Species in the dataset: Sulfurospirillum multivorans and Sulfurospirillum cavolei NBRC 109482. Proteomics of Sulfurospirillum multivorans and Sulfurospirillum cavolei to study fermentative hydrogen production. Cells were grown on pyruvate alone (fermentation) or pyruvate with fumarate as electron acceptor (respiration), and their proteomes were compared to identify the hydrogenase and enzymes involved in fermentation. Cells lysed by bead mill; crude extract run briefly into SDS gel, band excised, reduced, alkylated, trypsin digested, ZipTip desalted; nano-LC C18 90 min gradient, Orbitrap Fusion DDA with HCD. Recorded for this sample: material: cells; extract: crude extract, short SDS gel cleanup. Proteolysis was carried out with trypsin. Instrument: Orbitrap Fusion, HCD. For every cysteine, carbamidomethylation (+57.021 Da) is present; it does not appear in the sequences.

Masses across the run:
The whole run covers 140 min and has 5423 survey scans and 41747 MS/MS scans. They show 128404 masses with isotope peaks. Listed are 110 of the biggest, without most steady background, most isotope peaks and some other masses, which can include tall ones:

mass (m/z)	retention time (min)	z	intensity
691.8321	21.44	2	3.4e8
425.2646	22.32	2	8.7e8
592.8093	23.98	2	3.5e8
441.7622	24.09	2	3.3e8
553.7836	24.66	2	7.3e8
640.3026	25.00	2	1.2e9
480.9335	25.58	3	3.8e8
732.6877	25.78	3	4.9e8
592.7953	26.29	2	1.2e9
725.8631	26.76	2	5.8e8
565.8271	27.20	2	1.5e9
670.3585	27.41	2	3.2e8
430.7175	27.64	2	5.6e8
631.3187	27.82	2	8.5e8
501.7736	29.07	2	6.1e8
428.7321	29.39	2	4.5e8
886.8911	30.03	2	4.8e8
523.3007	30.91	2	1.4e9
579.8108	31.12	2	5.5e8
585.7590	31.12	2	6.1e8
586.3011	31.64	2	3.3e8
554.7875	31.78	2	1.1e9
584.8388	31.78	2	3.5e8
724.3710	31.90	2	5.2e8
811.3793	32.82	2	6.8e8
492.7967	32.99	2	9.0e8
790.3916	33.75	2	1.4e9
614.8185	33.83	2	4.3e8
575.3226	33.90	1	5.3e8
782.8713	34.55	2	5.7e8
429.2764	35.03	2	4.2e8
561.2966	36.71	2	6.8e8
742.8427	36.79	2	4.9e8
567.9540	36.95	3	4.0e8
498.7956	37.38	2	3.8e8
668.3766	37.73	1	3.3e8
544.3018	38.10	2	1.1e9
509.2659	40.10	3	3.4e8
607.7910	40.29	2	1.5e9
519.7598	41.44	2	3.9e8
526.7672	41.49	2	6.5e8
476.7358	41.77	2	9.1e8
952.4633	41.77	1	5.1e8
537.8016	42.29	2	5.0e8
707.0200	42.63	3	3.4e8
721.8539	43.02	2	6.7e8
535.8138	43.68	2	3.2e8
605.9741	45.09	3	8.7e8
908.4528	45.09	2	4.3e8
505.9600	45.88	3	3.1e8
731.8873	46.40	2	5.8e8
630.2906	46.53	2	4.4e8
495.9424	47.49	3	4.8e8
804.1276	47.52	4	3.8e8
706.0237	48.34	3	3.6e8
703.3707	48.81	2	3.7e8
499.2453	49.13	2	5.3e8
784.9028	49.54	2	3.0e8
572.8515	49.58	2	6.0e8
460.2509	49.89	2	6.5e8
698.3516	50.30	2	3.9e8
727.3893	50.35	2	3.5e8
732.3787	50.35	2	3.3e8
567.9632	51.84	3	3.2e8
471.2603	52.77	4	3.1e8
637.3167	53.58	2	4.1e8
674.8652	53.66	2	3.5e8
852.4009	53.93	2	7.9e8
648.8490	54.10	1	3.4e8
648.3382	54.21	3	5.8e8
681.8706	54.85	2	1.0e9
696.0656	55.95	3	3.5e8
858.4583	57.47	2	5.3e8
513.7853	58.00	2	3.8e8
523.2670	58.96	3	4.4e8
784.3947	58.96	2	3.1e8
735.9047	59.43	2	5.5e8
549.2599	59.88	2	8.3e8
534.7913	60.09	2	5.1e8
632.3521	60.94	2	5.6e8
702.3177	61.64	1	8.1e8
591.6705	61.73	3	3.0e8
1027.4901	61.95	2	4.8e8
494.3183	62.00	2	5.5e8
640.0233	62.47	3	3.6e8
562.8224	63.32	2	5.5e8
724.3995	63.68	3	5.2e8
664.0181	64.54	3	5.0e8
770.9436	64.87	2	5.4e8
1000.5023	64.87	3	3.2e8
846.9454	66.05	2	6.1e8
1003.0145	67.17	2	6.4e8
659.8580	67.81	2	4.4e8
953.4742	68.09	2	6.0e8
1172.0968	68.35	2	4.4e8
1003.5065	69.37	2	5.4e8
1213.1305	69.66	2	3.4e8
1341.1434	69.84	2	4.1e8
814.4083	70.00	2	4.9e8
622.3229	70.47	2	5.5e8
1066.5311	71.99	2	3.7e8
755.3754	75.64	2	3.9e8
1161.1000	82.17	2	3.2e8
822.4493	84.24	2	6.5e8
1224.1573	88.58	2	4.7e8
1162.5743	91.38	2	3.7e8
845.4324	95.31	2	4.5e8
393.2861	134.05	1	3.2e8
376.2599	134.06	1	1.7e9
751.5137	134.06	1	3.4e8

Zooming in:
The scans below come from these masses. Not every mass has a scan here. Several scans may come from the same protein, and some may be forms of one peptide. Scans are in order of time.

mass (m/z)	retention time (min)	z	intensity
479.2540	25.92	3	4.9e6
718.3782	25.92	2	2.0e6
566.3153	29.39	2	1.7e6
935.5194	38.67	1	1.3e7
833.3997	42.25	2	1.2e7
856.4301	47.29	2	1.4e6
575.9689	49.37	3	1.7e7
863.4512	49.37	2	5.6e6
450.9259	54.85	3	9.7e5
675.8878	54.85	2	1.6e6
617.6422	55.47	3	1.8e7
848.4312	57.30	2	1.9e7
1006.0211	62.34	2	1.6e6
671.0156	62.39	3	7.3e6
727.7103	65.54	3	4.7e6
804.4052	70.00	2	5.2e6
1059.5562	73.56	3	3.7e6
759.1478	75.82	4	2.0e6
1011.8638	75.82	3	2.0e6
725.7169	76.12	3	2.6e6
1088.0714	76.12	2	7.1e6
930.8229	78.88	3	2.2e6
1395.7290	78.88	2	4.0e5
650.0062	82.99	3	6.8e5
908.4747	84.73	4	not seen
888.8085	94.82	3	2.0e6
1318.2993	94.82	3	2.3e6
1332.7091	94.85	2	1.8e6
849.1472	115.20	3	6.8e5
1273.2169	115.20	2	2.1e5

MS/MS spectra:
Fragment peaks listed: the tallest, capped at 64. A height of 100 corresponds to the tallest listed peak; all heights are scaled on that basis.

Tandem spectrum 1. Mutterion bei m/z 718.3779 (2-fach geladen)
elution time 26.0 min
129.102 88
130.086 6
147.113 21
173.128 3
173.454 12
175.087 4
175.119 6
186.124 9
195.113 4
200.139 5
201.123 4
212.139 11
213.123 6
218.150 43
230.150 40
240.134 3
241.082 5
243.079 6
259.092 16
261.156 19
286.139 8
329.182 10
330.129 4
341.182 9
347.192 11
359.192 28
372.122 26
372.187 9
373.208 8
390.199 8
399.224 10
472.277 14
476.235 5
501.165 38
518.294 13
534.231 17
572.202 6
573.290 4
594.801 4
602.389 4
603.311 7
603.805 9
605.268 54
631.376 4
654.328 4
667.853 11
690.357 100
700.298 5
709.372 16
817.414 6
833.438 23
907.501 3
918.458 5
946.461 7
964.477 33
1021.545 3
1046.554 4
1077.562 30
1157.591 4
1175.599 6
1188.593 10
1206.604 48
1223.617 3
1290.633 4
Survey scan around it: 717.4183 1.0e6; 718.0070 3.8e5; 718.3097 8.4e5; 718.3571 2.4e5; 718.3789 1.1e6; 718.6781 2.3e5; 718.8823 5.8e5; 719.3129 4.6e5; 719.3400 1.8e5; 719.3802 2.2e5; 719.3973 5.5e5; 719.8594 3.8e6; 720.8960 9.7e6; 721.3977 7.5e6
Annotated peaks:
m/z 147.11: y1
m/z 261.16: y2
m/z 390.20: y3
m/z 518.29: y4
m/z 631.38: y5
m/z 833.44: y7
m/z 964.48: y8
m/z 1077.56: y9
m/z 1206.60: y10
m/z 603.81: y10++
m/z 667.85: y11++
m/z 230.15: b2
m/z 359.19: b3
m/z 472.28: b4
m/z 918.46: b8
m/z 1046.55: b9
m/z 1175.60: b10
m/z 129.10: y1-H2O
m/z 130.09: y1-NH3
m/z 372.19: y3-H2O
m/z 946.46: y8-H2O
m/z 1188.59: y10-H2O
m/z 594.80: y10-H2O++
m/z 212.14: b2-H2O
m/z 213.12: b2-NH3
m/z 341.18: b3-H2O
m/z 1157.59: b10-H2O
m/z 709.37: parent-H2O++
m/z 173.13: int. SL-CO
m/z 201.12: int. SL
Likeliest peptide: TKELMDSLKENK, 0.99
Source protein: Threonine synthase (thrC, A0AA86DYG7)

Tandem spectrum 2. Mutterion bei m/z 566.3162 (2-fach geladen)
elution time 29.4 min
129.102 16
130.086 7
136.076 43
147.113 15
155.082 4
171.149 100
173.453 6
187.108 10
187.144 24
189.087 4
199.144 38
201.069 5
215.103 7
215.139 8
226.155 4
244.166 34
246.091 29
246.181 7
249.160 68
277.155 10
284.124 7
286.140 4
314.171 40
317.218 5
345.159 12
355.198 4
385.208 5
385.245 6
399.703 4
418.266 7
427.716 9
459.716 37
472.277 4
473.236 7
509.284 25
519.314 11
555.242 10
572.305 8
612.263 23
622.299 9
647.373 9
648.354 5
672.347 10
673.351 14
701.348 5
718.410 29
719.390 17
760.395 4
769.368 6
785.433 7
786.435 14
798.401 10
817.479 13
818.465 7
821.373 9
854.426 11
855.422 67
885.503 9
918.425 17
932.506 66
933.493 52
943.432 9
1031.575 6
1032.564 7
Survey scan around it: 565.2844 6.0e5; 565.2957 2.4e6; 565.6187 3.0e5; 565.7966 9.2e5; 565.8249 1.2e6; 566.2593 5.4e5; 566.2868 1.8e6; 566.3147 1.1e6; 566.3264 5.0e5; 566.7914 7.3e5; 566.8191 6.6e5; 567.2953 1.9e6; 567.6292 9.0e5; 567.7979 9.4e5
Annotated peaks:
m/z 147.11: y1
m/z 933.49: y8
m/z 1032.56: y9
m/z 199.14: b2
m/z 129.10: y1-H2O
m/z 130.09: y1-NH3
m/z 854.43: b8-H2O
m/z 855.42: b8-NH3
m/z 171.15: a2
Likeliest peptide: VVQTDSLEIK, 0.40
Source protein: cAMP phosphodiesterases class-II (SMUL_3285, A0AA86APF7), if the peptide is right

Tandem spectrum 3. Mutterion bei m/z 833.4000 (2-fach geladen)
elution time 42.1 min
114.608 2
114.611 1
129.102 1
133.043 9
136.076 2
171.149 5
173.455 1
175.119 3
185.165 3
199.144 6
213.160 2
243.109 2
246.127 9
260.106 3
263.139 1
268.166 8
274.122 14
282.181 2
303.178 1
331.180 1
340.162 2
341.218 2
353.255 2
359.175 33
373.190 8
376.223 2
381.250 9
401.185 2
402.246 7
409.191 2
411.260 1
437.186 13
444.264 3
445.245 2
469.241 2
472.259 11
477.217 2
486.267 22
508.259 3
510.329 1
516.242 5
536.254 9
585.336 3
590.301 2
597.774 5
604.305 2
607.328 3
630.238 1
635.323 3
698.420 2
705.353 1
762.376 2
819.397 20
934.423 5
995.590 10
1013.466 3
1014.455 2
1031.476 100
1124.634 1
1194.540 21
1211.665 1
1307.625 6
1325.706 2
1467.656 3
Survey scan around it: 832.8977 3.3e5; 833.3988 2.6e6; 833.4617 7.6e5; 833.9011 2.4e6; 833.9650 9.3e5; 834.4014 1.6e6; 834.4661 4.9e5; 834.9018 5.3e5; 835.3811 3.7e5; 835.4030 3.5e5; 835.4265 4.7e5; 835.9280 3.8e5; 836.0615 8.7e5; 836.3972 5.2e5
Annotated peaks:
m/z 175.12: y1
m/z 303.18: y2
m/z 402.25: y3
m/z 604.31: y5
m/z 705.35: y6
m/z 762.38: y7
m/z 819.40: y8
m/z 934.42: y9
m/z 1031.48: y10
m/z 516.24: y10++
m/z 1194.54: y11
m/z 597.77: y11++
m/z 1307.63: y12
m/z 1467.66: y13
m/z 199.14: b2
m/z 359.18: b3
m/z 472.26: b4
m/z 635.32: b5
m/z 1013.47: y10-H2O
m/z 1014.46: y10-NH3
m/z 171.15: a2
m/z 331.18: a3
m/z 444.26: a4
m/z 607.33: a5
m/z 246.13: int. CL-CO
m/z 260.11: int. VC
m/z 274.12: int. CL
m/z 373.19: int. VCL
m/z 437.19: int. CLY
m/z 536.25: int. VCLY
m/z 133.04: imm(C(cam))
m/z 136.08: imm(Y)
Likeliest peptide: VVCLYPDGGTSDVQR, 0.99
Source protein: Threonine synthase (thrC, A0AA86DYG7)

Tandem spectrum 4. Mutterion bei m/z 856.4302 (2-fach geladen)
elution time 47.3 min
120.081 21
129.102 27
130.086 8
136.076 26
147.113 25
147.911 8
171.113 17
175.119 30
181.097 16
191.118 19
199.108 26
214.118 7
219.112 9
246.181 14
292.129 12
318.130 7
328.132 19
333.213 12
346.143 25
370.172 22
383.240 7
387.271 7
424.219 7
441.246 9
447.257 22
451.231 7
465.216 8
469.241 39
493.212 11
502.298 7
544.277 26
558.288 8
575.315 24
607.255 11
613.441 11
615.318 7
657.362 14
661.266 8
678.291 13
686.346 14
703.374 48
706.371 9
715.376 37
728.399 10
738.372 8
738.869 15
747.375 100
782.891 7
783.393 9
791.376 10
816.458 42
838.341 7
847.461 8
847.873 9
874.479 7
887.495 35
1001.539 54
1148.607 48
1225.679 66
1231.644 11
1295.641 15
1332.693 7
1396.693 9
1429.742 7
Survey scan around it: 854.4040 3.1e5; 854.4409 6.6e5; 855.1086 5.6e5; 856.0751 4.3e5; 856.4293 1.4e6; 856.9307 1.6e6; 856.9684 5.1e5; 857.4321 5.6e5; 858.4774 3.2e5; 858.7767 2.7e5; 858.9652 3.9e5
Annotated peaks:
m/z 147.11: y1
m/z 246.18: y2
m/z 333.21: y3
m/z 447.26: y4
m/z 575.32: y5
m/z 703.37: y6
m/z 816.46: y7
m/z 887.50: y8
m/z 1001.54: y9
m/z 1148.61: y10
m/z 1295.64: y11
m/z 1396.69: y12
m/z 747.38: y13++
m/z 782.89: y14++
m/z 219.11: b2
m/z 129.10: y1-H2O
m/z 130.09: y1-NH3
m/z 558.29: y5-NH3
m/z 686.35: y6-NH3
m/z 1231.64: y11-CH4SO
m/z 1332.69: y12-CH4SO
m/z 1429.74: y13-CH4SO
m/z 715.38: y13-CH4SO++
m/z 738.37: y13-H2O++
m/z 738.87: y13-NH3++
m/z 191.12: a2
m/z 171.11: int. PT-CO
m/z 181.10: int. PT-H2O
m/z 199.11: int. PT
m/z 328.13: int. PTM(ox)-H2O
m/z 346.14: int. PTM(ox)
m/z 441.25: int. AIQQ
m/z 493.21: int. PTM(ox)F
m/z 607.26: int. PTM(ox)FN
m/z 678.29: int. PTM(ox)FNA
m/z 120.08: imm(F)
m/z 783.39: y14++ isotope
Likeliest peptide: FAPTM(ox)FNAIQQNSVK, 0.99
Source protein: Threonine synthase (thrC, A0AA86DYG7)

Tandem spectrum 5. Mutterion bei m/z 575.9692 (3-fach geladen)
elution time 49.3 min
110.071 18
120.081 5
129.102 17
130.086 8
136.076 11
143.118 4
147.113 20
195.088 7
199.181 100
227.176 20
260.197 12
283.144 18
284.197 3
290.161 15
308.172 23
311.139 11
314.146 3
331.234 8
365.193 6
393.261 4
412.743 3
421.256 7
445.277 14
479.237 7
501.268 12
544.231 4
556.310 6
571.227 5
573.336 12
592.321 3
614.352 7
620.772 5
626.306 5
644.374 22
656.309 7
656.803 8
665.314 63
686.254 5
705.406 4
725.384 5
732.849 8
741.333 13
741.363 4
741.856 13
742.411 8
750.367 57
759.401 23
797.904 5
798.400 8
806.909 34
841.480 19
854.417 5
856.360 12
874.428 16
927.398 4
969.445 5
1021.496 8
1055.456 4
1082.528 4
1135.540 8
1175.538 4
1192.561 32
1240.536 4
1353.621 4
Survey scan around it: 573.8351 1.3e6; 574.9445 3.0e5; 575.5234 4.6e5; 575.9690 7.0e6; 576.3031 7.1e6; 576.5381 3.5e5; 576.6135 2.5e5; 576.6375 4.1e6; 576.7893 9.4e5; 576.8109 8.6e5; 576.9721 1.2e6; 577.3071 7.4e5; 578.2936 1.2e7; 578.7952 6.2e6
Annotated peaks:
m/z 147.11: y1
m/z 260.20: y2
m/z 331.23: y3
m/z 445.28: y4
m/z 573.34: y5
m/z 644.37: y6
m/z 759.40: y7
m/z 874.43: y8
m/z 1021.50: y9
m/z 1135.54: y10
m/z 1192.56: y11
m/z 665.31: y12++
m/z 750.37: y14++
m/z 806.91: y15++
m/z 227.18: b2
m/z 284.20: b3
m/z 705.41: b7
m/z 1082.53: b10
m/z 129.10: y1-H2O
m/z 130.09: y1-NH3
m/z 556.31: y5-NH3
m/z 1175.54: y11-NH3
m/z 656.31: y12-H2O++
m/z 656.80: y12-NH3++
m/z 741.36: y14-H2O++
m/z 741.86: y14-NH3++
m/z 797.90: y15-H2O++
m/z 798.40: y15-NH3++
m/z 199.18: a2
m/z 195.09: int. HG
m/z 308.17: int. GIH
m/z 314.15: int. AQN
m/z 365.19: int. GIHG
m/z 421.26: int. IGIH
m/z 110.07: imm(H)
m/z 120.08: imm(F)
Likeliest peptide: IIGIHGNFDDAQNALK, 0.99
Source protein: Threonine synthase (thrC, A0AA86DYG7)
Likely co-fragmented peptide: FYVQLPEGAK [z=2] - b2 311.14, y5 501.27, y6 614.35, y7 742.41, y8 841.48

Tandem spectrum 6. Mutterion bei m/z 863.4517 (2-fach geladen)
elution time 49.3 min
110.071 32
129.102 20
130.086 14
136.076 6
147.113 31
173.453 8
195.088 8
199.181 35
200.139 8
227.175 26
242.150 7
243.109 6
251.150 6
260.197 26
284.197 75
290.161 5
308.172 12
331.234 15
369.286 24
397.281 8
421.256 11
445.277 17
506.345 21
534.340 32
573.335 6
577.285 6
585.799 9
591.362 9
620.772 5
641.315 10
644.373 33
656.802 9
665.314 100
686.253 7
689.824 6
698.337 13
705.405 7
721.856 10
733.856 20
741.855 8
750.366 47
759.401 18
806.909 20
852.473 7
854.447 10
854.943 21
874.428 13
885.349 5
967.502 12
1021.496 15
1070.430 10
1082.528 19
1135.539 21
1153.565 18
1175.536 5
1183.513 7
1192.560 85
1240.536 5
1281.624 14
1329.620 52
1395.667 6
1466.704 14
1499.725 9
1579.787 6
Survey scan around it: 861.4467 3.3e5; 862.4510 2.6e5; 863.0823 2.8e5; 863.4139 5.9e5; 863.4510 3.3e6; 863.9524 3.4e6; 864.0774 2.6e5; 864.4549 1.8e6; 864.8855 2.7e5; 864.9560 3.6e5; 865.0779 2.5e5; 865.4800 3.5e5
The same neutral mass as scan 5, at another charge and at about the same time. Recurring here: scan 5's y7, y8, y9, y10, y11, y12++, y14++ and y15++.
Annotated peaks:
m/z 147.11: y1
m/z 260.20: y2
m/z 331.23: y3
m/z 445.28: y4
m/z 573.34: y5
m/z 644.37: y6
m/z 759.40: y7
m/z 874.43: y8
m/z 1021.50: y9
m/z 1135.54: y10
m/z 1192.56: y11
m/z 1329.62: y12
m/z 665.31: y12++
m/z 721.86: y13++
m/z 1499.73: y14
m/z 750.37: y14++
m/z 806.91: y15++
m/z 227.18: b2
m/z 284.20: b3
m/z 397.28: b4
m/z 534.34: b5
m/z 591.36: b6
m/z 705.41: b7
m/z 852.47: b8
m/z 967.50: b9
m/z 1082.53: b10
m/z 1153.57: b11
m/z 577.29: b11++
m/z 1281.62: b12
m/z 641.32: b12++
m/z 1395.67: b13
m/z 698.34: b13++
m/z 1466.70: b14
m/z 733.86: b14++
m/z 1579.79: b15
m/z 129.10: y1-H2O
m/z 130.09: y1-NH3
m/z 1175.54: y11-NH3
m/z 656.80: y12-NH3++
m/z 741.86: y14-NH3++
m/z 689.82: b13-NH3++
m/z 199.18: a2
m/z 369.29: a4
m/z 506.35: a5
m/z 854.45: parent-H2O++
m/z 854.94: parent-NH3++
m/z 195.09: int. HG
m/z 243.11: int. QN
m/z 251.15: int. IH
m/z 308.17: int. GIH
m/z 421.26: int. IGIH
m/z 110.07: imm(H)
Likeliest peptide: IIGIHGNFDDAQNALK, 0.99
Source protein: Threonine synthase (thrC, A0AA86DYG7)

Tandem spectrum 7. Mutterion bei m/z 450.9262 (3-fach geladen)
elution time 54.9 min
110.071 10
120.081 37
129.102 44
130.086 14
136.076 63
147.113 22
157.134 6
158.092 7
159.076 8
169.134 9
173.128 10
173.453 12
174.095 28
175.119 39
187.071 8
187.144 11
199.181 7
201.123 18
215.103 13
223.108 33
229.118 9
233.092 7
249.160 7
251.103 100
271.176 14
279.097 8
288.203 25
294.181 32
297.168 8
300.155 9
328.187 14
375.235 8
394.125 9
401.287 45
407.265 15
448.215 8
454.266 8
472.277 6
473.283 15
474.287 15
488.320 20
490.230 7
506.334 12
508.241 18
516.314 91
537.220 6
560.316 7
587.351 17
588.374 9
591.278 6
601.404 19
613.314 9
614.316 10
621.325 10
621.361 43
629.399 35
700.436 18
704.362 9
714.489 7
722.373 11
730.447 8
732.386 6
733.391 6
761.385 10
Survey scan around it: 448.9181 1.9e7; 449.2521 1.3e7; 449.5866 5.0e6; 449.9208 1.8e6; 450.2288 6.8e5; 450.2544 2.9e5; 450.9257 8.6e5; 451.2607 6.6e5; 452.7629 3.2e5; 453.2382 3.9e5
Annotated peaks:
m/z 175.12: y1
m/z 288.20: y2
m/z 401.29: y3
m/z 516.31: y4
m/z 629.40: y5
m/z 730.45: y6
m/z 251.10: b2
m/z 508.24: b4
m/z 621.33: b5
m/z 722.37: b6
m/z 158.09: y1-NH3
m/z 271.18: y2-NH3
m/z 233.09: b2-H2O
m/z 490.23: b4-H2O
m/z 704.36: b6-H2O
m/z 223.11: a2
m/z 201.12: int. LD-CO
m/z 229.12: int. LD
m/z 472.28: int. KEIT
m/z 136.08: imm(Y)
Likeliest peptide: SYKEITLDILR, 0.99
Source protein: Threonine synthase (thrC, A0AA86DYG7)

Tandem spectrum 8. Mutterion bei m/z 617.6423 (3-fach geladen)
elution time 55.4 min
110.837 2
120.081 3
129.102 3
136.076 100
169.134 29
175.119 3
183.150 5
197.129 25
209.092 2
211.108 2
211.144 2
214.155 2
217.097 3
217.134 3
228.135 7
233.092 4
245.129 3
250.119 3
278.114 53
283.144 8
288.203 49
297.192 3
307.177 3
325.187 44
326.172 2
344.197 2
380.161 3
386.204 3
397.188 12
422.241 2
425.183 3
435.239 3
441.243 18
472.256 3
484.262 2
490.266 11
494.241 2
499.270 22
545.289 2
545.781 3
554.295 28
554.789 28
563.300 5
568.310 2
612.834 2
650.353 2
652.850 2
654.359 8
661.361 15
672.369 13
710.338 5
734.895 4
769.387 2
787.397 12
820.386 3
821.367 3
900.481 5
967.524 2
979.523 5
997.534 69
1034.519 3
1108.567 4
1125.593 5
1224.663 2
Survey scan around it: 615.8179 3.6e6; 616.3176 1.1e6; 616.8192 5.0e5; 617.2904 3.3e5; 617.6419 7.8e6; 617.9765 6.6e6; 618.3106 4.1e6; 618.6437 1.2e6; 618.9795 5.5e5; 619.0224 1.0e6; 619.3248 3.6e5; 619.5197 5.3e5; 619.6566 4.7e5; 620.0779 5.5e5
Annotated peaks: nothing assigned
Likeliest peptide: unidentified

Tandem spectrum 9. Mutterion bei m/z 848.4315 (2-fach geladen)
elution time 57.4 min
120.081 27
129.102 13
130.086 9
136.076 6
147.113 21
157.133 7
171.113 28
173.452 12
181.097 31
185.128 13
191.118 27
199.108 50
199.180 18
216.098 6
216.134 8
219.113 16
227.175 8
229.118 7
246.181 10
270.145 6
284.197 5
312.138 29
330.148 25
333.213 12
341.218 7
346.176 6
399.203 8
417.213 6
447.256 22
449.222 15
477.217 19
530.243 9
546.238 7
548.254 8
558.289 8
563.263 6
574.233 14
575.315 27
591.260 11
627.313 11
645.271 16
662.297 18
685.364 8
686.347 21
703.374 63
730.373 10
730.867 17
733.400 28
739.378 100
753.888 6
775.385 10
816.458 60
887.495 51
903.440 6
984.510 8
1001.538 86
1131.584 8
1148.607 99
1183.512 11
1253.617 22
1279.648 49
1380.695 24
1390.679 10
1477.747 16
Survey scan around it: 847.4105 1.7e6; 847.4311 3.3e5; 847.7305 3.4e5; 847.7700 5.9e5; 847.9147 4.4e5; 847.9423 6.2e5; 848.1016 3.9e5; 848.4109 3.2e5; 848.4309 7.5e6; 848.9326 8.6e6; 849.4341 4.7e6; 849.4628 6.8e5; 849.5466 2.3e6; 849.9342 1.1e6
Against scan 4, the neutral mass is about 16.00 Da lighter. Shared peaks include that scan's y3, y4, y5, y6, y7, y8, y9 and y10. Shifted by that mass, divided by the ion's charge: scan 4's y11 to 1279.65, y12 to 1380.70, y13++ to 739.38.
Annotated peaks:
m/z 147.11: y1
m/z 246.18: y2
m/z 333.21: y3
m/z 447.26: y4
m/z 575.32: y5
m/z 703.37: y6
m/z 816.46: y7
m/z 887.50: y8
m/z 1001.54: y9
m/z 1148.61: y10
m/z 1279.65: y11
m/z 1380.70: y12
m/z 1477.75: y13
m/z 739.38: y13++
m/z 219.11: b2
m/z 417.21: b4
m/z 548.25: b5
m/z 129.10: y1-H2O
m/z 130.09: y1-NH3
m/z 558.29: y5-NH3
m/z 685.36: y6-H2O
m/z 686.35: y6-NH3
m/z 984.51: y9-NH3
m/z 1131.58: y10-NH3
m/z 730.37: y13-H2O++
m/z 730.87: y13-NH3++
m/z 399.20: b4-H2O
m/z 530.24: b5-H2O
m/z 191.12: a2
m/z 157.13: int. AI-CO
m/z 171.11: int. PT-CO
m/z 181.10: int. PT-H2O
m/z 185.13: int. AI
m/z 199.11: int. PT
m/z 270.15: int. APT
m/z 312.14: int. PTM-H2O
m/z 330.15: int. PTM
m/z 477.22: int. PTMF
m/z 591.26: int. PTMFN
m/z 662.30: int. PTMFNA
m/z 120.08: imm(F)
Likeliest peptide: FAPTMFNAIQQNSVK, 0.99
Source protein: Threonine synthase (thrC, A0AA86DYG7)

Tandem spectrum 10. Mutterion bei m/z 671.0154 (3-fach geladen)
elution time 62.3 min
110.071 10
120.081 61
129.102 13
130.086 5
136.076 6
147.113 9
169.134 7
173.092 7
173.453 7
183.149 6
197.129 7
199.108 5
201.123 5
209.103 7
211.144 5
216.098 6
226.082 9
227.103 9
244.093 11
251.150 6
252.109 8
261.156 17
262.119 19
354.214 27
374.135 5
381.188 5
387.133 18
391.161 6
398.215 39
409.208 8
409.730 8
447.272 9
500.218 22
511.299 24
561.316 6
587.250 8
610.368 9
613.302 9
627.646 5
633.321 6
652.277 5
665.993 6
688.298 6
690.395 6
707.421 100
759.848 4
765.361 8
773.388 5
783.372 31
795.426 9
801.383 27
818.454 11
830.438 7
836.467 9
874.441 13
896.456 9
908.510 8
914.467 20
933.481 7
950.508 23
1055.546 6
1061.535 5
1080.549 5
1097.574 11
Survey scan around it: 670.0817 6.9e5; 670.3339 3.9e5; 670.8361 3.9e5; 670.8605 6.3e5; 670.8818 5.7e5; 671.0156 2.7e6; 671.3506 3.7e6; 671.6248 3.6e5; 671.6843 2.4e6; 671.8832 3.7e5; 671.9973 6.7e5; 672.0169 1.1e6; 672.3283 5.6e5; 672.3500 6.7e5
Annotated peaks:
m/z 147.11: y1
m/z 261.16: y2
m/z 398.22: y3
m/z 511.30: y4
m/z 610.37: y5
m/z 707.42: y6
m/z 354.21: y6++
m/z 836.47: y7
m/z 950.51: y8
m/z 1097.57: y9
m/z 633.32: y16+++
m/z 211.14: b2
m/z 500.22: b4
m/z 613.30: b5
m/z 801.38: b7
m/z 914.47: b8
m/z 1061.54: b9
m/z 129.10: y1-H2O
m/z 130.09: y1-NH3
m/z 381.19: y3-NH3
m/z 690.40: y6-NH3
m/z 818.45: y7-H2O
m/z 409.73: y7-H2O++
m/z 933.48: y8-NH3
m/z 1080.55: y9-NH3
m/z 783.37: b7-H2O
m/z 896.46: b8-H2O
m/z 183.15: a2
m/z 773.39: a7
m/z 169.13: int. PV-CO
m/z 197.13: int. PV
m/z 199.11: int. PE-CO
m/z 201.12: int. IS
m/z 216.10: int. NE-CO
m/z 226.08: int. NE-H2O
m/z 227.10: int. PE
m/z 244.09: int. NE
m/z 251.15: int. IH
m/z 252.11: int. HN
m/z 262.12: int. FN
m/z 387.13: int. PEC
m/z 391.16: int. FNE
m/z 447.27: int. PVIH
m/z 561.32: int. PVIHN
m/z 587.25: int. PECIS
m/z 688.30: int. PECIST
m/z 110.07: imm(H)
m/z 120.08: imm(F)
Likeliest peptide: IPECISTLFNEPVIHNK, 0.98
Source protein: Threonine synthase (thrC, A0AA86DYG7)

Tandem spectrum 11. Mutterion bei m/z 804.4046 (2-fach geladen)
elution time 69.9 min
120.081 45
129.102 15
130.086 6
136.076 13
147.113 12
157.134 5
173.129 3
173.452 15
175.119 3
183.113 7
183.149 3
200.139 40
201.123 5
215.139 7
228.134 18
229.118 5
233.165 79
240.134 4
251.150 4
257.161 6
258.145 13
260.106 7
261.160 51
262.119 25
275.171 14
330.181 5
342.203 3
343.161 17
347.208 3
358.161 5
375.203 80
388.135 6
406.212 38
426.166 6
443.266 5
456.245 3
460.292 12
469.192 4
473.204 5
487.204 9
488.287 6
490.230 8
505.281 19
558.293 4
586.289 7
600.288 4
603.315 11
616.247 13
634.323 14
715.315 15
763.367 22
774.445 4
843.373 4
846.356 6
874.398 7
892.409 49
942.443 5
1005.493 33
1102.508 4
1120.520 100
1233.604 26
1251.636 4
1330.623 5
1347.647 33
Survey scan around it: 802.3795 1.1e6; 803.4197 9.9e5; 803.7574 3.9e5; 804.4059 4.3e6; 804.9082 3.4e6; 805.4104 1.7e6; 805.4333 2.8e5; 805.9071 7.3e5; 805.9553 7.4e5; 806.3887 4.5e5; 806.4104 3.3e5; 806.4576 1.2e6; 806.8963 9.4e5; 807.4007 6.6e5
Annotated peaks:
m/z 147.11: y1
m/z 275.17: y2
m/z 406.21: y3
m/z 505.28: y4
m/z 634.32: y5
m/z 763.37: y6
m/z 892.41: y7
m/z 1005.49: y8
m/z 1120.52: y9
m/z 1233.60: y10
m/z 1347.65: y11
m/z 261.16: b2
m/z 375.20: b3
m/z 488.29: b4
m/z 603.32: b5
m/z 129.10: y1-H2O
m/z 130.09: y1-NH3
m/z 257.16: y2-H2O
m/z 258.15: y2-NH3
m/z 874.40: y7-H2O
m/z 1102.51: y9-H2O
m/z 1330.62: y11-NH3
m/z 586.29: b5-NH3
m/z 233.17: a2
m/z 347.21: a3
m/z 460.29: a4
m/z 200.14: int. NI-CO
m/z 201.12: int. ID-CO
m/z 228.13: int. NI
m/z 229.12: int. ID
m/z 260.11: int. MQ
m/z 262.12: int. FN
m/z 342.20: int. IDI
m/z 343.16: int. NID
m/z 358.16: int. DIE
m/z 388.14: int. EEE
m/z 456.25: int. NIDI
m/z 487.20: int. DIEE
m/z 490.23: int. FNID
m/z 120.08: imm(F)
Likeliest peptide: LFNIDIEEEVMQK, 0.99
Source protein: Threonine synthase (thrC, A0AA86DYG7)

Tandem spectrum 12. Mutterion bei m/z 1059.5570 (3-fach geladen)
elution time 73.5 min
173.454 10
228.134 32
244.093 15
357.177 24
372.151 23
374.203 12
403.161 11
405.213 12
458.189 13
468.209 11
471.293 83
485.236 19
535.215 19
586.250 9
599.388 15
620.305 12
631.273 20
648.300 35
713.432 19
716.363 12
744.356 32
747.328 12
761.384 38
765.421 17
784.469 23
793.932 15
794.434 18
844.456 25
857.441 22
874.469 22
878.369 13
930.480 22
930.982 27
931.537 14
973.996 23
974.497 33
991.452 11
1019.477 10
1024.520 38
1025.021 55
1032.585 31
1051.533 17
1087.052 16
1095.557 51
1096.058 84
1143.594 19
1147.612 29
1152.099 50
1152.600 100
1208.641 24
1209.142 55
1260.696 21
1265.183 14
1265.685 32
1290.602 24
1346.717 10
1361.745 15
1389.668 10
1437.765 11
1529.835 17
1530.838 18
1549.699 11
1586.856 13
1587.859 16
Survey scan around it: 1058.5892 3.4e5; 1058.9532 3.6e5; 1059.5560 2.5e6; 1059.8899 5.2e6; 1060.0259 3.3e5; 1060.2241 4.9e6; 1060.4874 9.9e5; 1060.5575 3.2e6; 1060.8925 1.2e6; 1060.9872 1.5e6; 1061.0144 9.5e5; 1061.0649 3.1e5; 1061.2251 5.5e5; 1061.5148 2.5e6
Annotated peaks:
m/z 471.29: y4
m/z 599.39: y5
m/z 713.43: y6
m/z 784.47: y7
m/z 931.54: y8
m/z 1032.59: y9
m/z 1147.61: y10
m/z 1260.70: y11
m/z 1361.75: y12
m/z 1529.84: y14
m/z 765.42: y14++
m/z 1586.86: y15
m/z 793.93: y15++
m/z 844.46: y16++
m/z 930.48: y18++
m/z 974.00: y19++
m/z 1024.52: y20++
m/z 1095.56: y22++
m/z 1152.10: y23++
m/z 1208.64: y24++
m/z 1265.18: y25++
m/z 1346.72: y26++
m/z 228.13: b2
m/z 357.18: b3
m/z 485.24: b4
m/z 648.30: b5
m/z 761.38: b6
m/z 874.47: b7
m/z 1051.53: y21-NH3++
m/z 1087.05: y22-NH3++
m/z 1143.59: y23-NH3++
m/z 468.21: b4-NH3
m/z 631.27: b5-NH3
m/z 744.36: b6-NH3
m/z 857.44: b7-NH3
m/z 620.31: a5
m/z 244.09: int. NE
m/z 372.15: int. NEQ
m/z 405.21: int. QYL
m/z 535.22: int. NEQY
m/z 794.43: y15++ isotope
m/z 930.98: y18++ isotope
m/z 974.50: y19++ isotope
m/z 1025.02: y20++ isotope
m/z 1096.06: y22++ isotope
m/z 1152.60: y23++ isotope
m/z 1209.14: y24++ isotope
m/z 1265.69: y25++ isotope
m/z 1530.84: y14 isotope
m/z 1587.86: y15 isotope
Likeliest peptide: LNEQYLILAATSGDTGPATLDTFANKPNIK, 0.99
Source protein: Threonine synthase (thrC, A0AA86DYG7)

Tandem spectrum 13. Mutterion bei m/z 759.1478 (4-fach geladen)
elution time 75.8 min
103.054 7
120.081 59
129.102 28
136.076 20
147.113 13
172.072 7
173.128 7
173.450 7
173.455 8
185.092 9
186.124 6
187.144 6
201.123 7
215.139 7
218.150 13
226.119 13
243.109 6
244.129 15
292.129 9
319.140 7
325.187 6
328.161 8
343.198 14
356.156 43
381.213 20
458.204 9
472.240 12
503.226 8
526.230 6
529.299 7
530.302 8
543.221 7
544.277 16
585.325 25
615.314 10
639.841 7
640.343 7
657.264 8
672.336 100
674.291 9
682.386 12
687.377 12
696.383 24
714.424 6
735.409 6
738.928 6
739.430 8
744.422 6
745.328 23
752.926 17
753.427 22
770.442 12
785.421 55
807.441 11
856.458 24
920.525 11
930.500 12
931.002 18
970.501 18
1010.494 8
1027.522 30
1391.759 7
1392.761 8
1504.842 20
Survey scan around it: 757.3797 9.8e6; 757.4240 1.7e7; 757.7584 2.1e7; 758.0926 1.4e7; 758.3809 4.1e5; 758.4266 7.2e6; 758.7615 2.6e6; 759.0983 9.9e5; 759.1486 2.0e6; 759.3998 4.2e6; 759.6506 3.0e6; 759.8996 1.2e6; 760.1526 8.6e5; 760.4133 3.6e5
Annotated peaks:
m/z 147.11: y1
m/z 218.15: y2
m/z 381.21: y3
m/z 544.28: y4
m/z 615.31: y5
m/z 672.34: y6
m/z 785.42: y7
m/z 856.46: y8
m/z 970.50: y9
m/z 1027.52: y10
m/z 244.13: b2
m/z 343.20: b3
m/z 472.24: b4
m/z 585.33: b5
m/z 770.44: b7
m/z 639.84: b11++
m/z 1391.76: b12
m/z 696.38: b12++
m/z 1504.84: b13
m/z 752.93: b13++
m/z 930.50: b17++
m/z 129.10: y1-H2O
m/z 201.12: y2-NH3
m/z 328.16: y6-NH3++
m/z 226.12: b2-H2O
m/z 325.19: b3-H2O
m/z 687.38: b12-H2O++
m/z 172.07: int. GN
m/z 185.09: int. PS
m/z 186.12: int. GK
m/z 187.14: int. TI-CO
m/z 215.14: int. TI
m/z 243.11: int. GNA
m/z 292.13: int. GAY
m/z 319.14: int. GNF
m/z 356.16: int. PSGN
m/z 503.23: int. PSGNF
m/z 735.41: int. PFYTII
m/z 120.08: imm(F)
m/z 136.08: imm(Y)
m/z 640.34: b11++ isotope
m/z 753.43: b13++ isotope
m/z 931.00: b17++ isotope
m/z 1392.76: b12 isotope
Likeliest peptide: DKVELGKPFYTIIPSGNFGNALGAYYAK, 0.99
Source protein: Threonine synthase (thrC, A0AA86DYG7)

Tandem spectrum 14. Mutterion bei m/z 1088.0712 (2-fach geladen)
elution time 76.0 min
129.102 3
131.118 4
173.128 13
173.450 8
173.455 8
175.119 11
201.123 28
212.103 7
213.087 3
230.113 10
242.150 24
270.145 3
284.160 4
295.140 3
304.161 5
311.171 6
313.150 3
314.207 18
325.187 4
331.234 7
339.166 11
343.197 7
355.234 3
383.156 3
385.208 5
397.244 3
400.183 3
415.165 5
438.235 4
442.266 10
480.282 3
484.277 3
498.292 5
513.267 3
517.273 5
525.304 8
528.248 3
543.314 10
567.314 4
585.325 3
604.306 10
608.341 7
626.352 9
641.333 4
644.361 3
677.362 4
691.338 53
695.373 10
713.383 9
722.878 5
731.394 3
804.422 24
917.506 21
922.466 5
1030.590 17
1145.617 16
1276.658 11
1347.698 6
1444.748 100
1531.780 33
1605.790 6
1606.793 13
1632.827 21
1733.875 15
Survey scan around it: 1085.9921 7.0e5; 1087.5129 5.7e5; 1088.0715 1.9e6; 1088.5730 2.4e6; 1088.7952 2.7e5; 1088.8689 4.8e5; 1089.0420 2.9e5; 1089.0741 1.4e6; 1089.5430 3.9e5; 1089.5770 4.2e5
Annotated peaks:
m/z 175.12: y1
m/z 304.16: y2
m/z 517.27: y4
m/z 604.31: y5
m/z 691.34: y6
m/z 804.42: y7
m/z 917.51: y8
m/z 1030.59: y9
m/z 1145.62: y10
m/z 1276.66: y11
m/z 1347.70: y12
m/z 1444.75: y13
m/z 722.88: y13++
m/z 1531.78: y14
m/z 1632.83: y15
m/z 1733.88: y16
m/z 201.12: b2
m/z 314.21: b3
m/z 442.27: b4
m/z 543.31: b5
m/z 644.36: b6
m/z 731.39: b7
m/z 922.47: y17-H2O++
m/z 525.30: b5-H2O
m/z 626.35: b6-H2O
m/z 713.38: b7-H2O
m/z 173.13: a2
m/z 212.10: int. QT-H2O
m/z 230.11: int. QT
m/z 242.15: int. LQ
m/z 325.19: int. LQT-H2O
m/z 343.20: int. LQT
m/z 355.23: int. LLQ
m/z 415.17: int. PAMD
m/z 528.25: int. PAMDI
m/z 641.33: int. PAMDIL
Likeliest peptide: SLLQTTSPAMDILISSNVER, 0.99
Source protein: Threonine synthase (thrC, A0AA86DYG7)

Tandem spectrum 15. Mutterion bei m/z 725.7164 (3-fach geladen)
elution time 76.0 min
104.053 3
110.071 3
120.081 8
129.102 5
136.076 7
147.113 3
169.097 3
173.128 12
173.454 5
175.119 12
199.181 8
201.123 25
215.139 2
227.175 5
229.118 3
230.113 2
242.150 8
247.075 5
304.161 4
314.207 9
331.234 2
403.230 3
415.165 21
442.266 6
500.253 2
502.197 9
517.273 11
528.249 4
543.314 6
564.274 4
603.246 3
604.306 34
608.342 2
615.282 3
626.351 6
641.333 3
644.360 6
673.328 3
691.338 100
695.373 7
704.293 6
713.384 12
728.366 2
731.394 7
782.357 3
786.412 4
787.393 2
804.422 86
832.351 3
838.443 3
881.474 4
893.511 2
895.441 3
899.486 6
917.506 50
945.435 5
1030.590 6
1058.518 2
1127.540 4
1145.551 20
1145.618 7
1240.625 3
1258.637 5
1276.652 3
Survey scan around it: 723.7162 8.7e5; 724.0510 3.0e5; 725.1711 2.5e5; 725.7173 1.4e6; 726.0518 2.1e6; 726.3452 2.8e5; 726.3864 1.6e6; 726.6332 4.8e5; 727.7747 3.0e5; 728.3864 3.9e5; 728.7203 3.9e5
The same neutral mass as scan 14, in a different charge state and at about the same time. Recurring here: scan 14's y4, y5, y6, y7, y8, y9, y10 and y11.
Annotated peaks:
m/z 175.12: y1
m/z 304.16: y2
m/z 403.23: y3
m/z 517.27: y4
m/z 604.31: y5
m/z 691.34: y6
m/z 804.42: y7
m/z 917.51: y8
m/z 1030.59: y9
m/z 1145.62: y10
m/z 1276.65: y11
m/z 201.12: b2
m/z 314.21: b3
m/z 442.27: b4
m/z 543.31: b5
m/z 644.36: b6
m/z 731.39: b7
m/z 899.49: b9
m/z 1145.55: b11
m/z 1258.64: b12
m/z 673.33: y6-H2O
m/z 786.41: y7-H2O
m/z 787.39: y7-NH3
m/z 626.35: b6-H2O
m/z 713.38: b7-H2O
m/z 881.47: b9-H2O
m/z 1127.54: b11-H2O
m/z 1240.63: b12-H2O
m/z 173.13: a2
m/z 169.10: int. PA
m/z 199.18: int. LL-CO
m/z 227.18: int. LL
m/z 229.12: int. DI
m/z 230.11: int. QT
m/z 242.15: int. LQ
m/z 247.08: int. MD
m/z 415.17: int. PAMD
m/z 528.25: int. PAMDI
m/z 641.33: int. PAMDIL
m/z 104.05: imm(M)
Likeliest peptide: SLLQTTSPAMDILISSNVER, 0.99
Source protein: Threonine synthase (thrC, A0AA86DYG7)

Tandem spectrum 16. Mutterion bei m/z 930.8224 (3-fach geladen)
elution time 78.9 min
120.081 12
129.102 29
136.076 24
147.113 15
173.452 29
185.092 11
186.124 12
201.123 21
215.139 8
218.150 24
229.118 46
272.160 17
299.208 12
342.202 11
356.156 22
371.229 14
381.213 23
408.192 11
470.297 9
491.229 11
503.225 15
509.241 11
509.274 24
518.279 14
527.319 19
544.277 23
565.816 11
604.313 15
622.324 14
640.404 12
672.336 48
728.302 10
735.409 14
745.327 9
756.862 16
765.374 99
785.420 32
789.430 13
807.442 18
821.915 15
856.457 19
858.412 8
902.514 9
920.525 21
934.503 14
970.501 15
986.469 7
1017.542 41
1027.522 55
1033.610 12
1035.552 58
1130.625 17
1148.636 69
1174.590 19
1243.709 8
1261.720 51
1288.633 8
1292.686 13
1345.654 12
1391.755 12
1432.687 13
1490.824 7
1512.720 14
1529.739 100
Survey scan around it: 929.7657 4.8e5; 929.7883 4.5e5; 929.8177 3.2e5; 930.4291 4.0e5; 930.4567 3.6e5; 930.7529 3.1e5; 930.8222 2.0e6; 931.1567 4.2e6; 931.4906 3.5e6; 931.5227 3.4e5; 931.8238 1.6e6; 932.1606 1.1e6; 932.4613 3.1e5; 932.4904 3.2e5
Compared with scan 13, this peptide measures about 243.12 Da lighter. The peaks in common include that scan's y2, y3, y4, y6, y7, y8, y9 and y10. Moved by the same mass, divided by the ion's charge: scan 13's b4 to 229.12 (b2 here), b5 to 342.20 (b3 here), b7 to 527.32 (b5 here), b11++ to 518.28 (b9++ here), b12 to 1148.64 (b10 here).
Annotated peaks:
m/z 147.11: y1
m/z 218.15: y2
m/z 381.21: y3
m/z 544.28: y4
m/z 672.34: y6
m/z 785.42: y7
m/z 856.46: y8
m/z 970.50: y9
m/z 1027.52: y10
m/z 1174.59: y11
m/z 1288.63: y12
m/z 1345.65: y13
m/z 1432.69: y14
m/z 1529.74: y15
m/z 765.37: y15++
m/z 821.92: y16++
m/z 229.12: b2
m/z 342.20: b3
m/z 527.32: b5
m/z 934.50: b8
m/z 1035.55: b9
m/z 518.28: b9++
m/z 1148.64: b10
m/z 1261.72: b11
m/z 129.10: y1-H2O
m/z 1512.72: y15-NH3
m/z 756.86: y15-NH3++
m/z 1017.54: b9-H2O
m/z 509.27: b9-H2O++
m/z 1130.63: b10-H2O
m/z 565.82: b10-H2O++
m/z 1243.71: b11-H2O
m/z 201.12: a2
m/z 185.09: int. PS
m/z 186.12: int. GK
m/z 215.14: int. TI
m/z 299.21: int. LGK
m/z 356.16: int. PSGN
m/z 408.19: int. PFY
m/z 503.23: int. PSGNF
m/z 509.24: int. PFYT
m/z 622.32: int. PFYTI
m/z 735.41: int. PFYTII
m/z 120.08: imm(F)
m/z 136.08: imm(Y)
Likeliest peptide: VELGKPFYTIIPSGNFGNALGAYYAK, 0.99
Source protein: Threonine synthase (thrC, A0AA86DYG7)

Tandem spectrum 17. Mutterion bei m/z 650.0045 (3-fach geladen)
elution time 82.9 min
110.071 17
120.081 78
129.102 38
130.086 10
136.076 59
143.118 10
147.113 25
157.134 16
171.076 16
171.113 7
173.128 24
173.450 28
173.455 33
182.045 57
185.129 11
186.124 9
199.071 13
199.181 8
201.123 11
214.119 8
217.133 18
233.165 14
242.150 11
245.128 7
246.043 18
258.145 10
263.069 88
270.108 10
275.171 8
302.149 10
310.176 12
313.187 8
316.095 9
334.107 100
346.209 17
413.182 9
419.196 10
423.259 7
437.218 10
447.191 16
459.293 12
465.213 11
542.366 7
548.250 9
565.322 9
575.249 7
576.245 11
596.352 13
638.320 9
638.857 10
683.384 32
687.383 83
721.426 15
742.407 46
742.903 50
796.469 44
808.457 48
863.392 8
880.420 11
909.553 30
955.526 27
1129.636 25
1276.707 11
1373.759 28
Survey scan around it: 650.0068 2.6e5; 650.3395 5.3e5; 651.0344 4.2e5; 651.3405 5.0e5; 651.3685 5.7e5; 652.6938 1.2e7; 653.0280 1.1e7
Annotated peaks:
m/z 147.11: y1
m/z 275.17: y2
m/z 346.21: y3
m/z 459.29: y4
m/z 596.35: y5
m/z 683.38: y6
m/z 796.47: y7
m/z 909.55: y8
m/z 1129.64: y10
m/z 565.32: y10++
m/z 1276.71: y11
m/z 638.86: y11++
m/z 1373.76: y12
m/z 687.38: y12++
m/z 263.07: b2
m/z 334.11: b3
m/z 447.19: b4
m/z 575.25: b5
m/z 129.10: y1-H2O
m/z 130.09: y1-NH3
m/z 258.15: y2-NH3
m/z 742.41: y13-H2O++
m/z 742.90: y13-NH3++
m/z 199.07: b2-CH4SO
m/z 270.11: b3-CH4SO
m/z 316.10: b3-H2O
m/z 419.20: a4
m/z 157.13: int. AL-CO
m/z 173.13: int. LS-CO
m/z 185.13: int. AL
m/z 201.12: int. LS
m/z 217.13: int. PF-CO
m/z 242.15: int. LQ
m/z 245.13: int. PF
m/z 302.15: int. PFG
m/z 313.19: int. ALQ
m/z 465.21: int. PFGY
m/z 110.07: imm(H)
m/z 120.08: imm(F)
m/z 136.08: imm(Y)
Likeliest peptide: DM(ox)ALQPFGYILSHLAQK, 0.99
Source protein: Threonine synthase (thrC, A0AA86DYG7)

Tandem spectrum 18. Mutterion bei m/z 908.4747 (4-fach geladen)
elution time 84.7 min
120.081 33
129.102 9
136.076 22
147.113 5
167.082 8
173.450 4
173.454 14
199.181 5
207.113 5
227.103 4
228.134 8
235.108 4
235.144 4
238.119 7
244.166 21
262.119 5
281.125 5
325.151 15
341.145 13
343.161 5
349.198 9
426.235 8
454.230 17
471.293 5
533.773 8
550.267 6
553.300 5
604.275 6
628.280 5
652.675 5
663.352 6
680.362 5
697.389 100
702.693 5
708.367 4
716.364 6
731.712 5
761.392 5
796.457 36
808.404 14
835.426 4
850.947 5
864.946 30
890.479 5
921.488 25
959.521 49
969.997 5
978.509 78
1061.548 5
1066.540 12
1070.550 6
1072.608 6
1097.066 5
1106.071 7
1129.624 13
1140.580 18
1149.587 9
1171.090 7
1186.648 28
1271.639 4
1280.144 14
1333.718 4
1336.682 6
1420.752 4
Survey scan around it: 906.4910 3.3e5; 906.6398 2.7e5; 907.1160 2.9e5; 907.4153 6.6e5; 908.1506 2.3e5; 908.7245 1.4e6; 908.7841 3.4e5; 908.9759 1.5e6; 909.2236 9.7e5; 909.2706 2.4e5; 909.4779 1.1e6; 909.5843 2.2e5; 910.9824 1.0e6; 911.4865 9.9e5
Annotated peaks:
m/z 147.11: y1
m/z 244.17: y2
m/z 471.29: y4
m/z 697.39: y6
m/z 349.20: y6++
m/z 796.46: y7
m/z 959.52: y8
m/z 1072.61: y9
m/z 1129.62: y10
m/z 1186.65: y11
m/z 1333.72: y12
m/z 1420.75: y13
m/z 628.28: b6
m/z 1066.54: b10
m/z 533.77: b10++
m/z 808.40: b15++
m/z 864.95: b16++
m/z 921.49: b17++
m/z 978.51: b18++
m/z 652.68: b18+++
m/z 1070.55: b20++
m/z 1106.07: b21++
m/z 1149.59: b22++
m/z 1280.14: b25++
m/z 1336.68: b26++
m/z 129.10: y1-H2O
m/z 680.36: y6-NH3
m/z 970.00: b18-NH3++
m/z 1061.55: b20-H2O++
m/z 1097.07: b21-H2O++
m/z 1140.58: b22-H2O++
m/z 1271.64: b25-NH3++
m/z 207.11: int. FS-CO
m/z 227.10: int. PE
m/z 228.13: int. LN
m/z 235.11: int. FS
m/z 262.12: int. FGG
m/z 341.15: int. PEN
m/z 343.16: int. PSAS
m/z 454.23: int. PENL
m/z 550.27: int. PFSFA
m/z 663.35: int. PFSFAI
m/z 120.08: imm(F)
m/z 136.08: imm(Y)
Likeliest peptide: GNDGQRPNKVPFSFAILNPSASFGGLYVPENLPK, 0.99
Source protein: Threonine synthase (thrC, A0AA86DYG7)

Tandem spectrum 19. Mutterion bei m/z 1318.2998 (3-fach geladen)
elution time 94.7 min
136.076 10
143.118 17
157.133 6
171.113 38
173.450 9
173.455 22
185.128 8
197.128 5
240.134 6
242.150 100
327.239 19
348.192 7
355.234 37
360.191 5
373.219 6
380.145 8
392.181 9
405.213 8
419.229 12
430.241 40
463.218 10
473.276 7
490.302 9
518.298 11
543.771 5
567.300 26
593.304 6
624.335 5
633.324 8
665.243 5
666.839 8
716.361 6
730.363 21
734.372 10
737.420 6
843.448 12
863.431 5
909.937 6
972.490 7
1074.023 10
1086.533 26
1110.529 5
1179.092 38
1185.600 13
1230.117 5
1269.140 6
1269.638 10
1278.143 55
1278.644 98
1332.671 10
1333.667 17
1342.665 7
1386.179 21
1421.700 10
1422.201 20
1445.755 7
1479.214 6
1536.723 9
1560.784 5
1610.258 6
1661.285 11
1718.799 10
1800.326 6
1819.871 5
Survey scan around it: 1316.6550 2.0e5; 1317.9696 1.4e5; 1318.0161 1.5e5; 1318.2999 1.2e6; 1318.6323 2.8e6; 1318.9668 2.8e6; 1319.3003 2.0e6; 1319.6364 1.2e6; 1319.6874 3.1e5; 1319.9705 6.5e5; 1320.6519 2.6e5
Annotated peaks:
m/z 373.22: y3
m/z 430.24: y4
m/z 567.30: y5
m/z 730.36: y6
m/z 843.45: y7
m/z 972.49: y8
m/z 1086.53: y9
m/z 543.77: y9++
m/z 1185.60: y10
m/z 593.30: y10++
m/z 1332.67: y11
m/z 666.84: y11++
m/z 1445.76: y12
m/z 1560.78: y13
m/z 909.94: y15++
m/z 1074.02: y18++
m/z 1179.09: y20++
m/z 1278.14: y22++
m/z 1342.67: y23++
m/z 1386.18: y24++
m/z 1421.70: y25++
m/z 1479.21: y26++
m/z 1536.72: y27++
m/z 1610.26: y28++
m/z 171.11: b2
m/z 242.15: b3
m/z 355.23: b4
m/z 518.30: b5
m/z 633.32: b6
m/z 734.37: b7
m/z 1269.14: y22-H2O++
m/z 1269.64: y22-NH3++
m/z 1333.67: y23-H2O++
m/z 716.36: b7-H2O
m/z 863.43: b8-H2O
m/z 143.12: a2
m/z 327.24: a4
m/z 490.30: a5
m/z 157.13: int. AL-CO
m/z 185.13: int. AL
m/z 348.19: int. ALY
m/z 380.15: int. YDT
m/z 392.18: int. LYD
m/z 463.22: int. ALYD
m/z 624.34: int. PTPLSQ
m/z 136.08: imm(Y)
m/z 1278.64: y22++ isotope
m/z 1422.20: y25++ isotope
Likeliest peptide: AVALYDTFDDASEPTPLSQIEEDLFVNELYHGPTR, 0.99
Source protein: Threonine synthase (thrC, A0AA86DYG7)

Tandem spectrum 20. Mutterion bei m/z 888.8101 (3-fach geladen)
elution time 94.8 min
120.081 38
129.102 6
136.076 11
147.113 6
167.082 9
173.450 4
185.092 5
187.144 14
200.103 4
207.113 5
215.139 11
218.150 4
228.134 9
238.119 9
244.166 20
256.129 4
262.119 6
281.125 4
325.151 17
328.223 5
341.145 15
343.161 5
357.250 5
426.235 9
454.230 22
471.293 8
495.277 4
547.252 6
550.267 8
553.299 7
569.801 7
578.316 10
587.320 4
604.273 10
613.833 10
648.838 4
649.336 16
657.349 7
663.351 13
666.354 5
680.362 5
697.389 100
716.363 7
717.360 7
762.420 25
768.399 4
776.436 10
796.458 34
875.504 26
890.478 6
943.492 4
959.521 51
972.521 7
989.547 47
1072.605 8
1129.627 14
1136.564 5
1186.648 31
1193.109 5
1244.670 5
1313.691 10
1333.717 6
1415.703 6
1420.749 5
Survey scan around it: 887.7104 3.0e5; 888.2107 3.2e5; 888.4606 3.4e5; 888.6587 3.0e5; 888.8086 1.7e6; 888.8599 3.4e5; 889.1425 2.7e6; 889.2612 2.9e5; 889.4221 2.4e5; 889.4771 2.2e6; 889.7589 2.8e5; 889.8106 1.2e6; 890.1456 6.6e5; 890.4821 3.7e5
Relative to scan 18, this peptide measures about 966.46 Da lighter. The peaks in common include scan 18's y6, y7, y8, y9, y10, y11, y12 and y13.
Annotated peaks:
m/z 147.11: y1
m/z 244.17: y2
m/z 357.25: y3
m/z 471.29: y4
m/z 697.39: y6
m/z 796.46: y7
m/z 959.52: y8
m/z 1072.61: y9
m/z 1129.63: y10
m/z 1186.65: y11
m/z 1333.72: y12
m/z 1420.75: y13
m/z 649.34: b6
m/z 762.42: b7
m/z 875.50: b8
m/z 989.55: b9
m/z 1244.67: b12
m/z 129.10: y1-H2O
m/z 680.36: y6-NH3
m/z 943.49: y18-NH3++
m/z 972.52: b9-NH3
m/z 1313.69: b13-H2O
m/z 167.08: int. PS-H2O
m/z 185.09: int. PS
m/z 228.13: int. LN
m/z 238.12: int. PSA-H2O
m/z 256.13: int. PSA
m/z 262.12: int. FGG
m/z 341.15: int. PEN
m/z 343.16: int. PSAS
m/z 454.23: int. PENL
m/z 547.25: int. PSASFG
m/z 550.27: int. PFSFA
m/z 663.35: int. PFSFAI
m/z 120.08: imm(F)
m/z 136.08: imm(Y)
Likeliest peptide: VPFSFAILNPSASFGGLYVPENLPK, 0.99
Source protein: Threonine synthase (thrC, A0AA86DYG7)

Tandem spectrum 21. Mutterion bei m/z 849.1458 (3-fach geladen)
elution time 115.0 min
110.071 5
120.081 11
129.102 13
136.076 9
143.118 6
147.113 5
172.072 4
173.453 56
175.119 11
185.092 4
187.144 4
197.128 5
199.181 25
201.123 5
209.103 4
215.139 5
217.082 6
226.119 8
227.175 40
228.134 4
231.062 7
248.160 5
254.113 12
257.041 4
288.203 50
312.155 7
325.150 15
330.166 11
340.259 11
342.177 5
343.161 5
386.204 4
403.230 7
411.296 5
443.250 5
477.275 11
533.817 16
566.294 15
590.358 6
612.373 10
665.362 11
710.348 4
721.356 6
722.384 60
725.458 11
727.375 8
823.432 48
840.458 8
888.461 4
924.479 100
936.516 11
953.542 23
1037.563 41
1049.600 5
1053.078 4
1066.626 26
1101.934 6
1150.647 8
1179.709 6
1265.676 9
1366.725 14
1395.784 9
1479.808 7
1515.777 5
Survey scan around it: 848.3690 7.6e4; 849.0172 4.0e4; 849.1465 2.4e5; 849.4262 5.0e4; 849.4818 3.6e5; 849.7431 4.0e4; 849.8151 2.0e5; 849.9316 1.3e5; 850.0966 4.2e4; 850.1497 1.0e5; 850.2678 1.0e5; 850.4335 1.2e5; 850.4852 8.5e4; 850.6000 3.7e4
Annotated peaks:
m/z 175.12: y1
m/z 288.20: y2
m/z 403.23: y3
m/z 566.29: y4
m/z 665.36: y5
m/z 722.38: y6
m/z 823.43: y7
m/z 924.48: y8
m/z 1037.56: y9
m/z 1150.65: y10
m/z 1265.68: y11
m/z 1366.73: y12
m/z 1479.81: y13
m/z 227.18: b2
m/z 340.26: b3
m/z 411.30: b4
m/z 612.37: b6
m/z 725.46: b7
m/z 953.54: b9
m/z 1066.63: b10
m/z 1179.71: b11
m/z 1395.78: b13
m/z 386.20: y3-NH3
m/z 936.52: b9-NH3
m/z 1049.60: b10-NH3
m/z 199.18: a2
m/z 187.14: int. LT-CO
m/z 197.13: int. LT-H2O
m/z 215.14: int. LT
m/z 217.08: int. TD
m/z 228.13: int. NI
m/z 312.16: int. LTD-H2O
m/z 330.17: int. LTD
m/z 342.18: int. NIN
m/z 443.25: int. ILTD
m/z 136.08: imm(Y)
Likeliest peptide: ILIASNINNILTDLITTGVYDLR, 0.99
Source protein: Threonine synthase (thrC, A0AA86DYG7)

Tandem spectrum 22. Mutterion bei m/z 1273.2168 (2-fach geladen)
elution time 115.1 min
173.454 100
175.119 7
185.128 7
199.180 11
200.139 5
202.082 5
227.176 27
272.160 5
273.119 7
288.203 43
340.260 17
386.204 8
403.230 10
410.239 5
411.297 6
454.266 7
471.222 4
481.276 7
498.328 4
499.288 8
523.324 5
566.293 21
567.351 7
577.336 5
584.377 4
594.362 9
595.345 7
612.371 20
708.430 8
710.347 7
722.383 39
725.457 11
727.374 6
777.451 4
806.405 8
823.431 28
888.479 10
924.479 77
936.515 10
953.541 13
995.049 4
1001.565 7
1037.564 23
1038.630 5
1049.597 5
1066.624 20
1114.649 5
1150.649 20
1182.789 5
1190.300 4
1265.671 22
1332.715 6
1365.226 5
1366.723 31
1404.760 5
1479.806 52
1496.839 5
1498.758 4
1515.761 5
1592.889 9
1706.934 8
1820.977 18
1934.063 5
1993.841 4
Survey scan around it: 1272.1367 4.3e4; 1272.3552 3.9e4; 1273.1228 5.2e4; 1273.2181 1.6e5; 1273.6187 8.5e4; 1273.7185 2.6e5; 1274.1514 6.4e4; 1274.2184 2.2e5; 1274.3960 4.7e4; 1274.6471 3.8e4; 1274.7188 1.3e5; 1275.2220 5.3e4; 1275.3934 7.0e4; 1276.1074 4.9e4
Same neutral mass as scan 21, at another charge and at about the same time. Recurring here: that scan's y6, y7, y8, y9, y10, y11, y12 and y13.
Annotated peaks:
m/z 175.12: y1
m/z 288.20: y2
m/z 403.23: y3
m/z 566.29: y4
m/z 722.38: y6
m/z 823.43: y7
m/z 924.48: y8
m/z 1037.56: y9
m/z 1150.65: y10
m/z 1265.67: y11
m/z 1366.72: y12
m/z 1479.81: y13
m/z 1592.89: y14
m/z 1706.93: y15
m/z 1820.98: y16
m/z 1934.06: y17
m/z 227.18: b2
m/z 340.26: b3
m/z 411.30: b4
m/z 498.33: b5
m/z 612.37: b6
m/z 725.46: b7
m/z 953.54: b9
m/z 1066.62: b10
m/z 386.20: y3-NH3
m/z 806.41: y7-NH3
m/z 594.36: b6-H2O
m/z 595.35: b6-NH3
m/z 708.43: b7-NH3
m/z 936.52: b9-NH3
m/z 1049.60: b10-NH3
m/z 199.18: a2
m/z 584.38: a6
m/z 1038.63: a10
m/z 185.13: int. IA
m/z 202.08: int. SN
m/z 272.16: int. IAS
m/z 273.12: int. ASN
Likeliest peptide: ILIASNINNILTDLITTGVYDLR, 0.99
Source protein: Threonine synthase (thrC, A0AA86DYG7)

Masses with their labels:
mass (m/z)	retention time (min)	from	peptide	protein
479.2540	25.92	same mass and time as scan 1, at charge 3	TKELMDSLKENK	thrC
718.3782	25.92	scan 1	TKELMDSLKENK	thrC
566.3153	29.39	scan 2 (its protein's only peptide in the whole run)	VVQTDSLEIK (only a guess)	cAMP phosphodiesterases class-II (A0AA86APF7), if the peptide is right (rests on one peptide)
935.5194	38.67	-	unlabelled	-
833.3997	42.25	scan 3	VVCLYPDGGTSDVQR	thrC
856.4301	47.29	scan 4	FAPTM(ox)FNAIQQNSVK	thrC
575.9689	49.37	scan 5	IIGIHGNFDDAQNALK	thrC
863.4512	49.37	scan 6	IIGIHGNFDDAQNALK	thrC
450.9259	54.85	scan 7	SYKEITLDILR	thrC
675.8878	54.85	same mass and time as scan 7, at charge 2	SYKEITLDILR	thrC
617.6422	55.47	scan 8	unlabelled	-
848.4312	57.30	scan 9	FAPTMFNAIQQNSVK	thrC
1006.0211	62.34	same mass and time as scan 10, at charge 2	IPECISTLFNEPVIHNK	thrC
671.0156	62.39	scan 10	IPECISTLFNEPVIHNK	thrC
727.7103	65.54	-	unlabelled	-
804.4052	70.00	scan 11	LFNIDIEEEVMQK	thrC
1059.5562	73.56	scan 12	LNEQYLILAATSGDTGPATLDTFANKPNIK	thrC
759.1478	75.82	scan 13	DKVELGKPFYTIIPSGNFGNALGAYYAK	thrC
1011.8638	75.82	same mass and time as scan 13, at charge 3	DKVELGKPFYTIIPSGNFGNALGAYYAK	thrC
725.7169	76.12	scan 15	SLLQTTSPAMDILISSNVER	thrC
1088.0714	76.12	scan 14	SLLQTTSPAMDILISSNVER	thrC
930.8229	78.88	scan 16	VELGKPFYTIIPSGNFGNALGAYYAK	thrC
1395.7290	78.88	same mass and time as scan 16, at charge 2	VELGKPFYTIIPSGNFGNALGAYYAK	thrC
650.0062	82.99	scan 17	DM(ox)ALQPFGYILSHLAQK	thrC
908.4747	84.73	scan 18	GNDGQRPNKVPFSFAILNPSASFGGLYVPENLPK	thrC
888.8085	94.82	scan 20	VPFSFAILNPSASFGGLYVPENLPK	thrC
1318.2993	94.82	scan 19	AVALYDTFDDASEPTPLSQIEEDLFVNELYHGPTR	thrC
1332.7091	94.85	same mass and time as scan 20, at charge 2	VPFSFAILNPSASFGGLYVPENLPK	thrC
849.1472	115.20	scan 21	ILIASNINNILTDLITTGVYDLR	thrC
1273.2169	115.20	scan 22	ILIASNINNILTDLITTGVYDLR	thrC

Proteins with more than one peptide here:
- Scans 1, 3, 4, 5, 6, 7, 9, 10, 11, 12, 13, 14, 15, 16, 17, 18, 19, 20, 21 and 22: 16 peptides of Threonine synthase (thrC, A0AA86DYG7). These scans cover residues 7-40, 53-111, 115-176, 189-204, 252-279, 288-310, 313-332, 343-354, 426-440 and 458-474 of its 498 residues.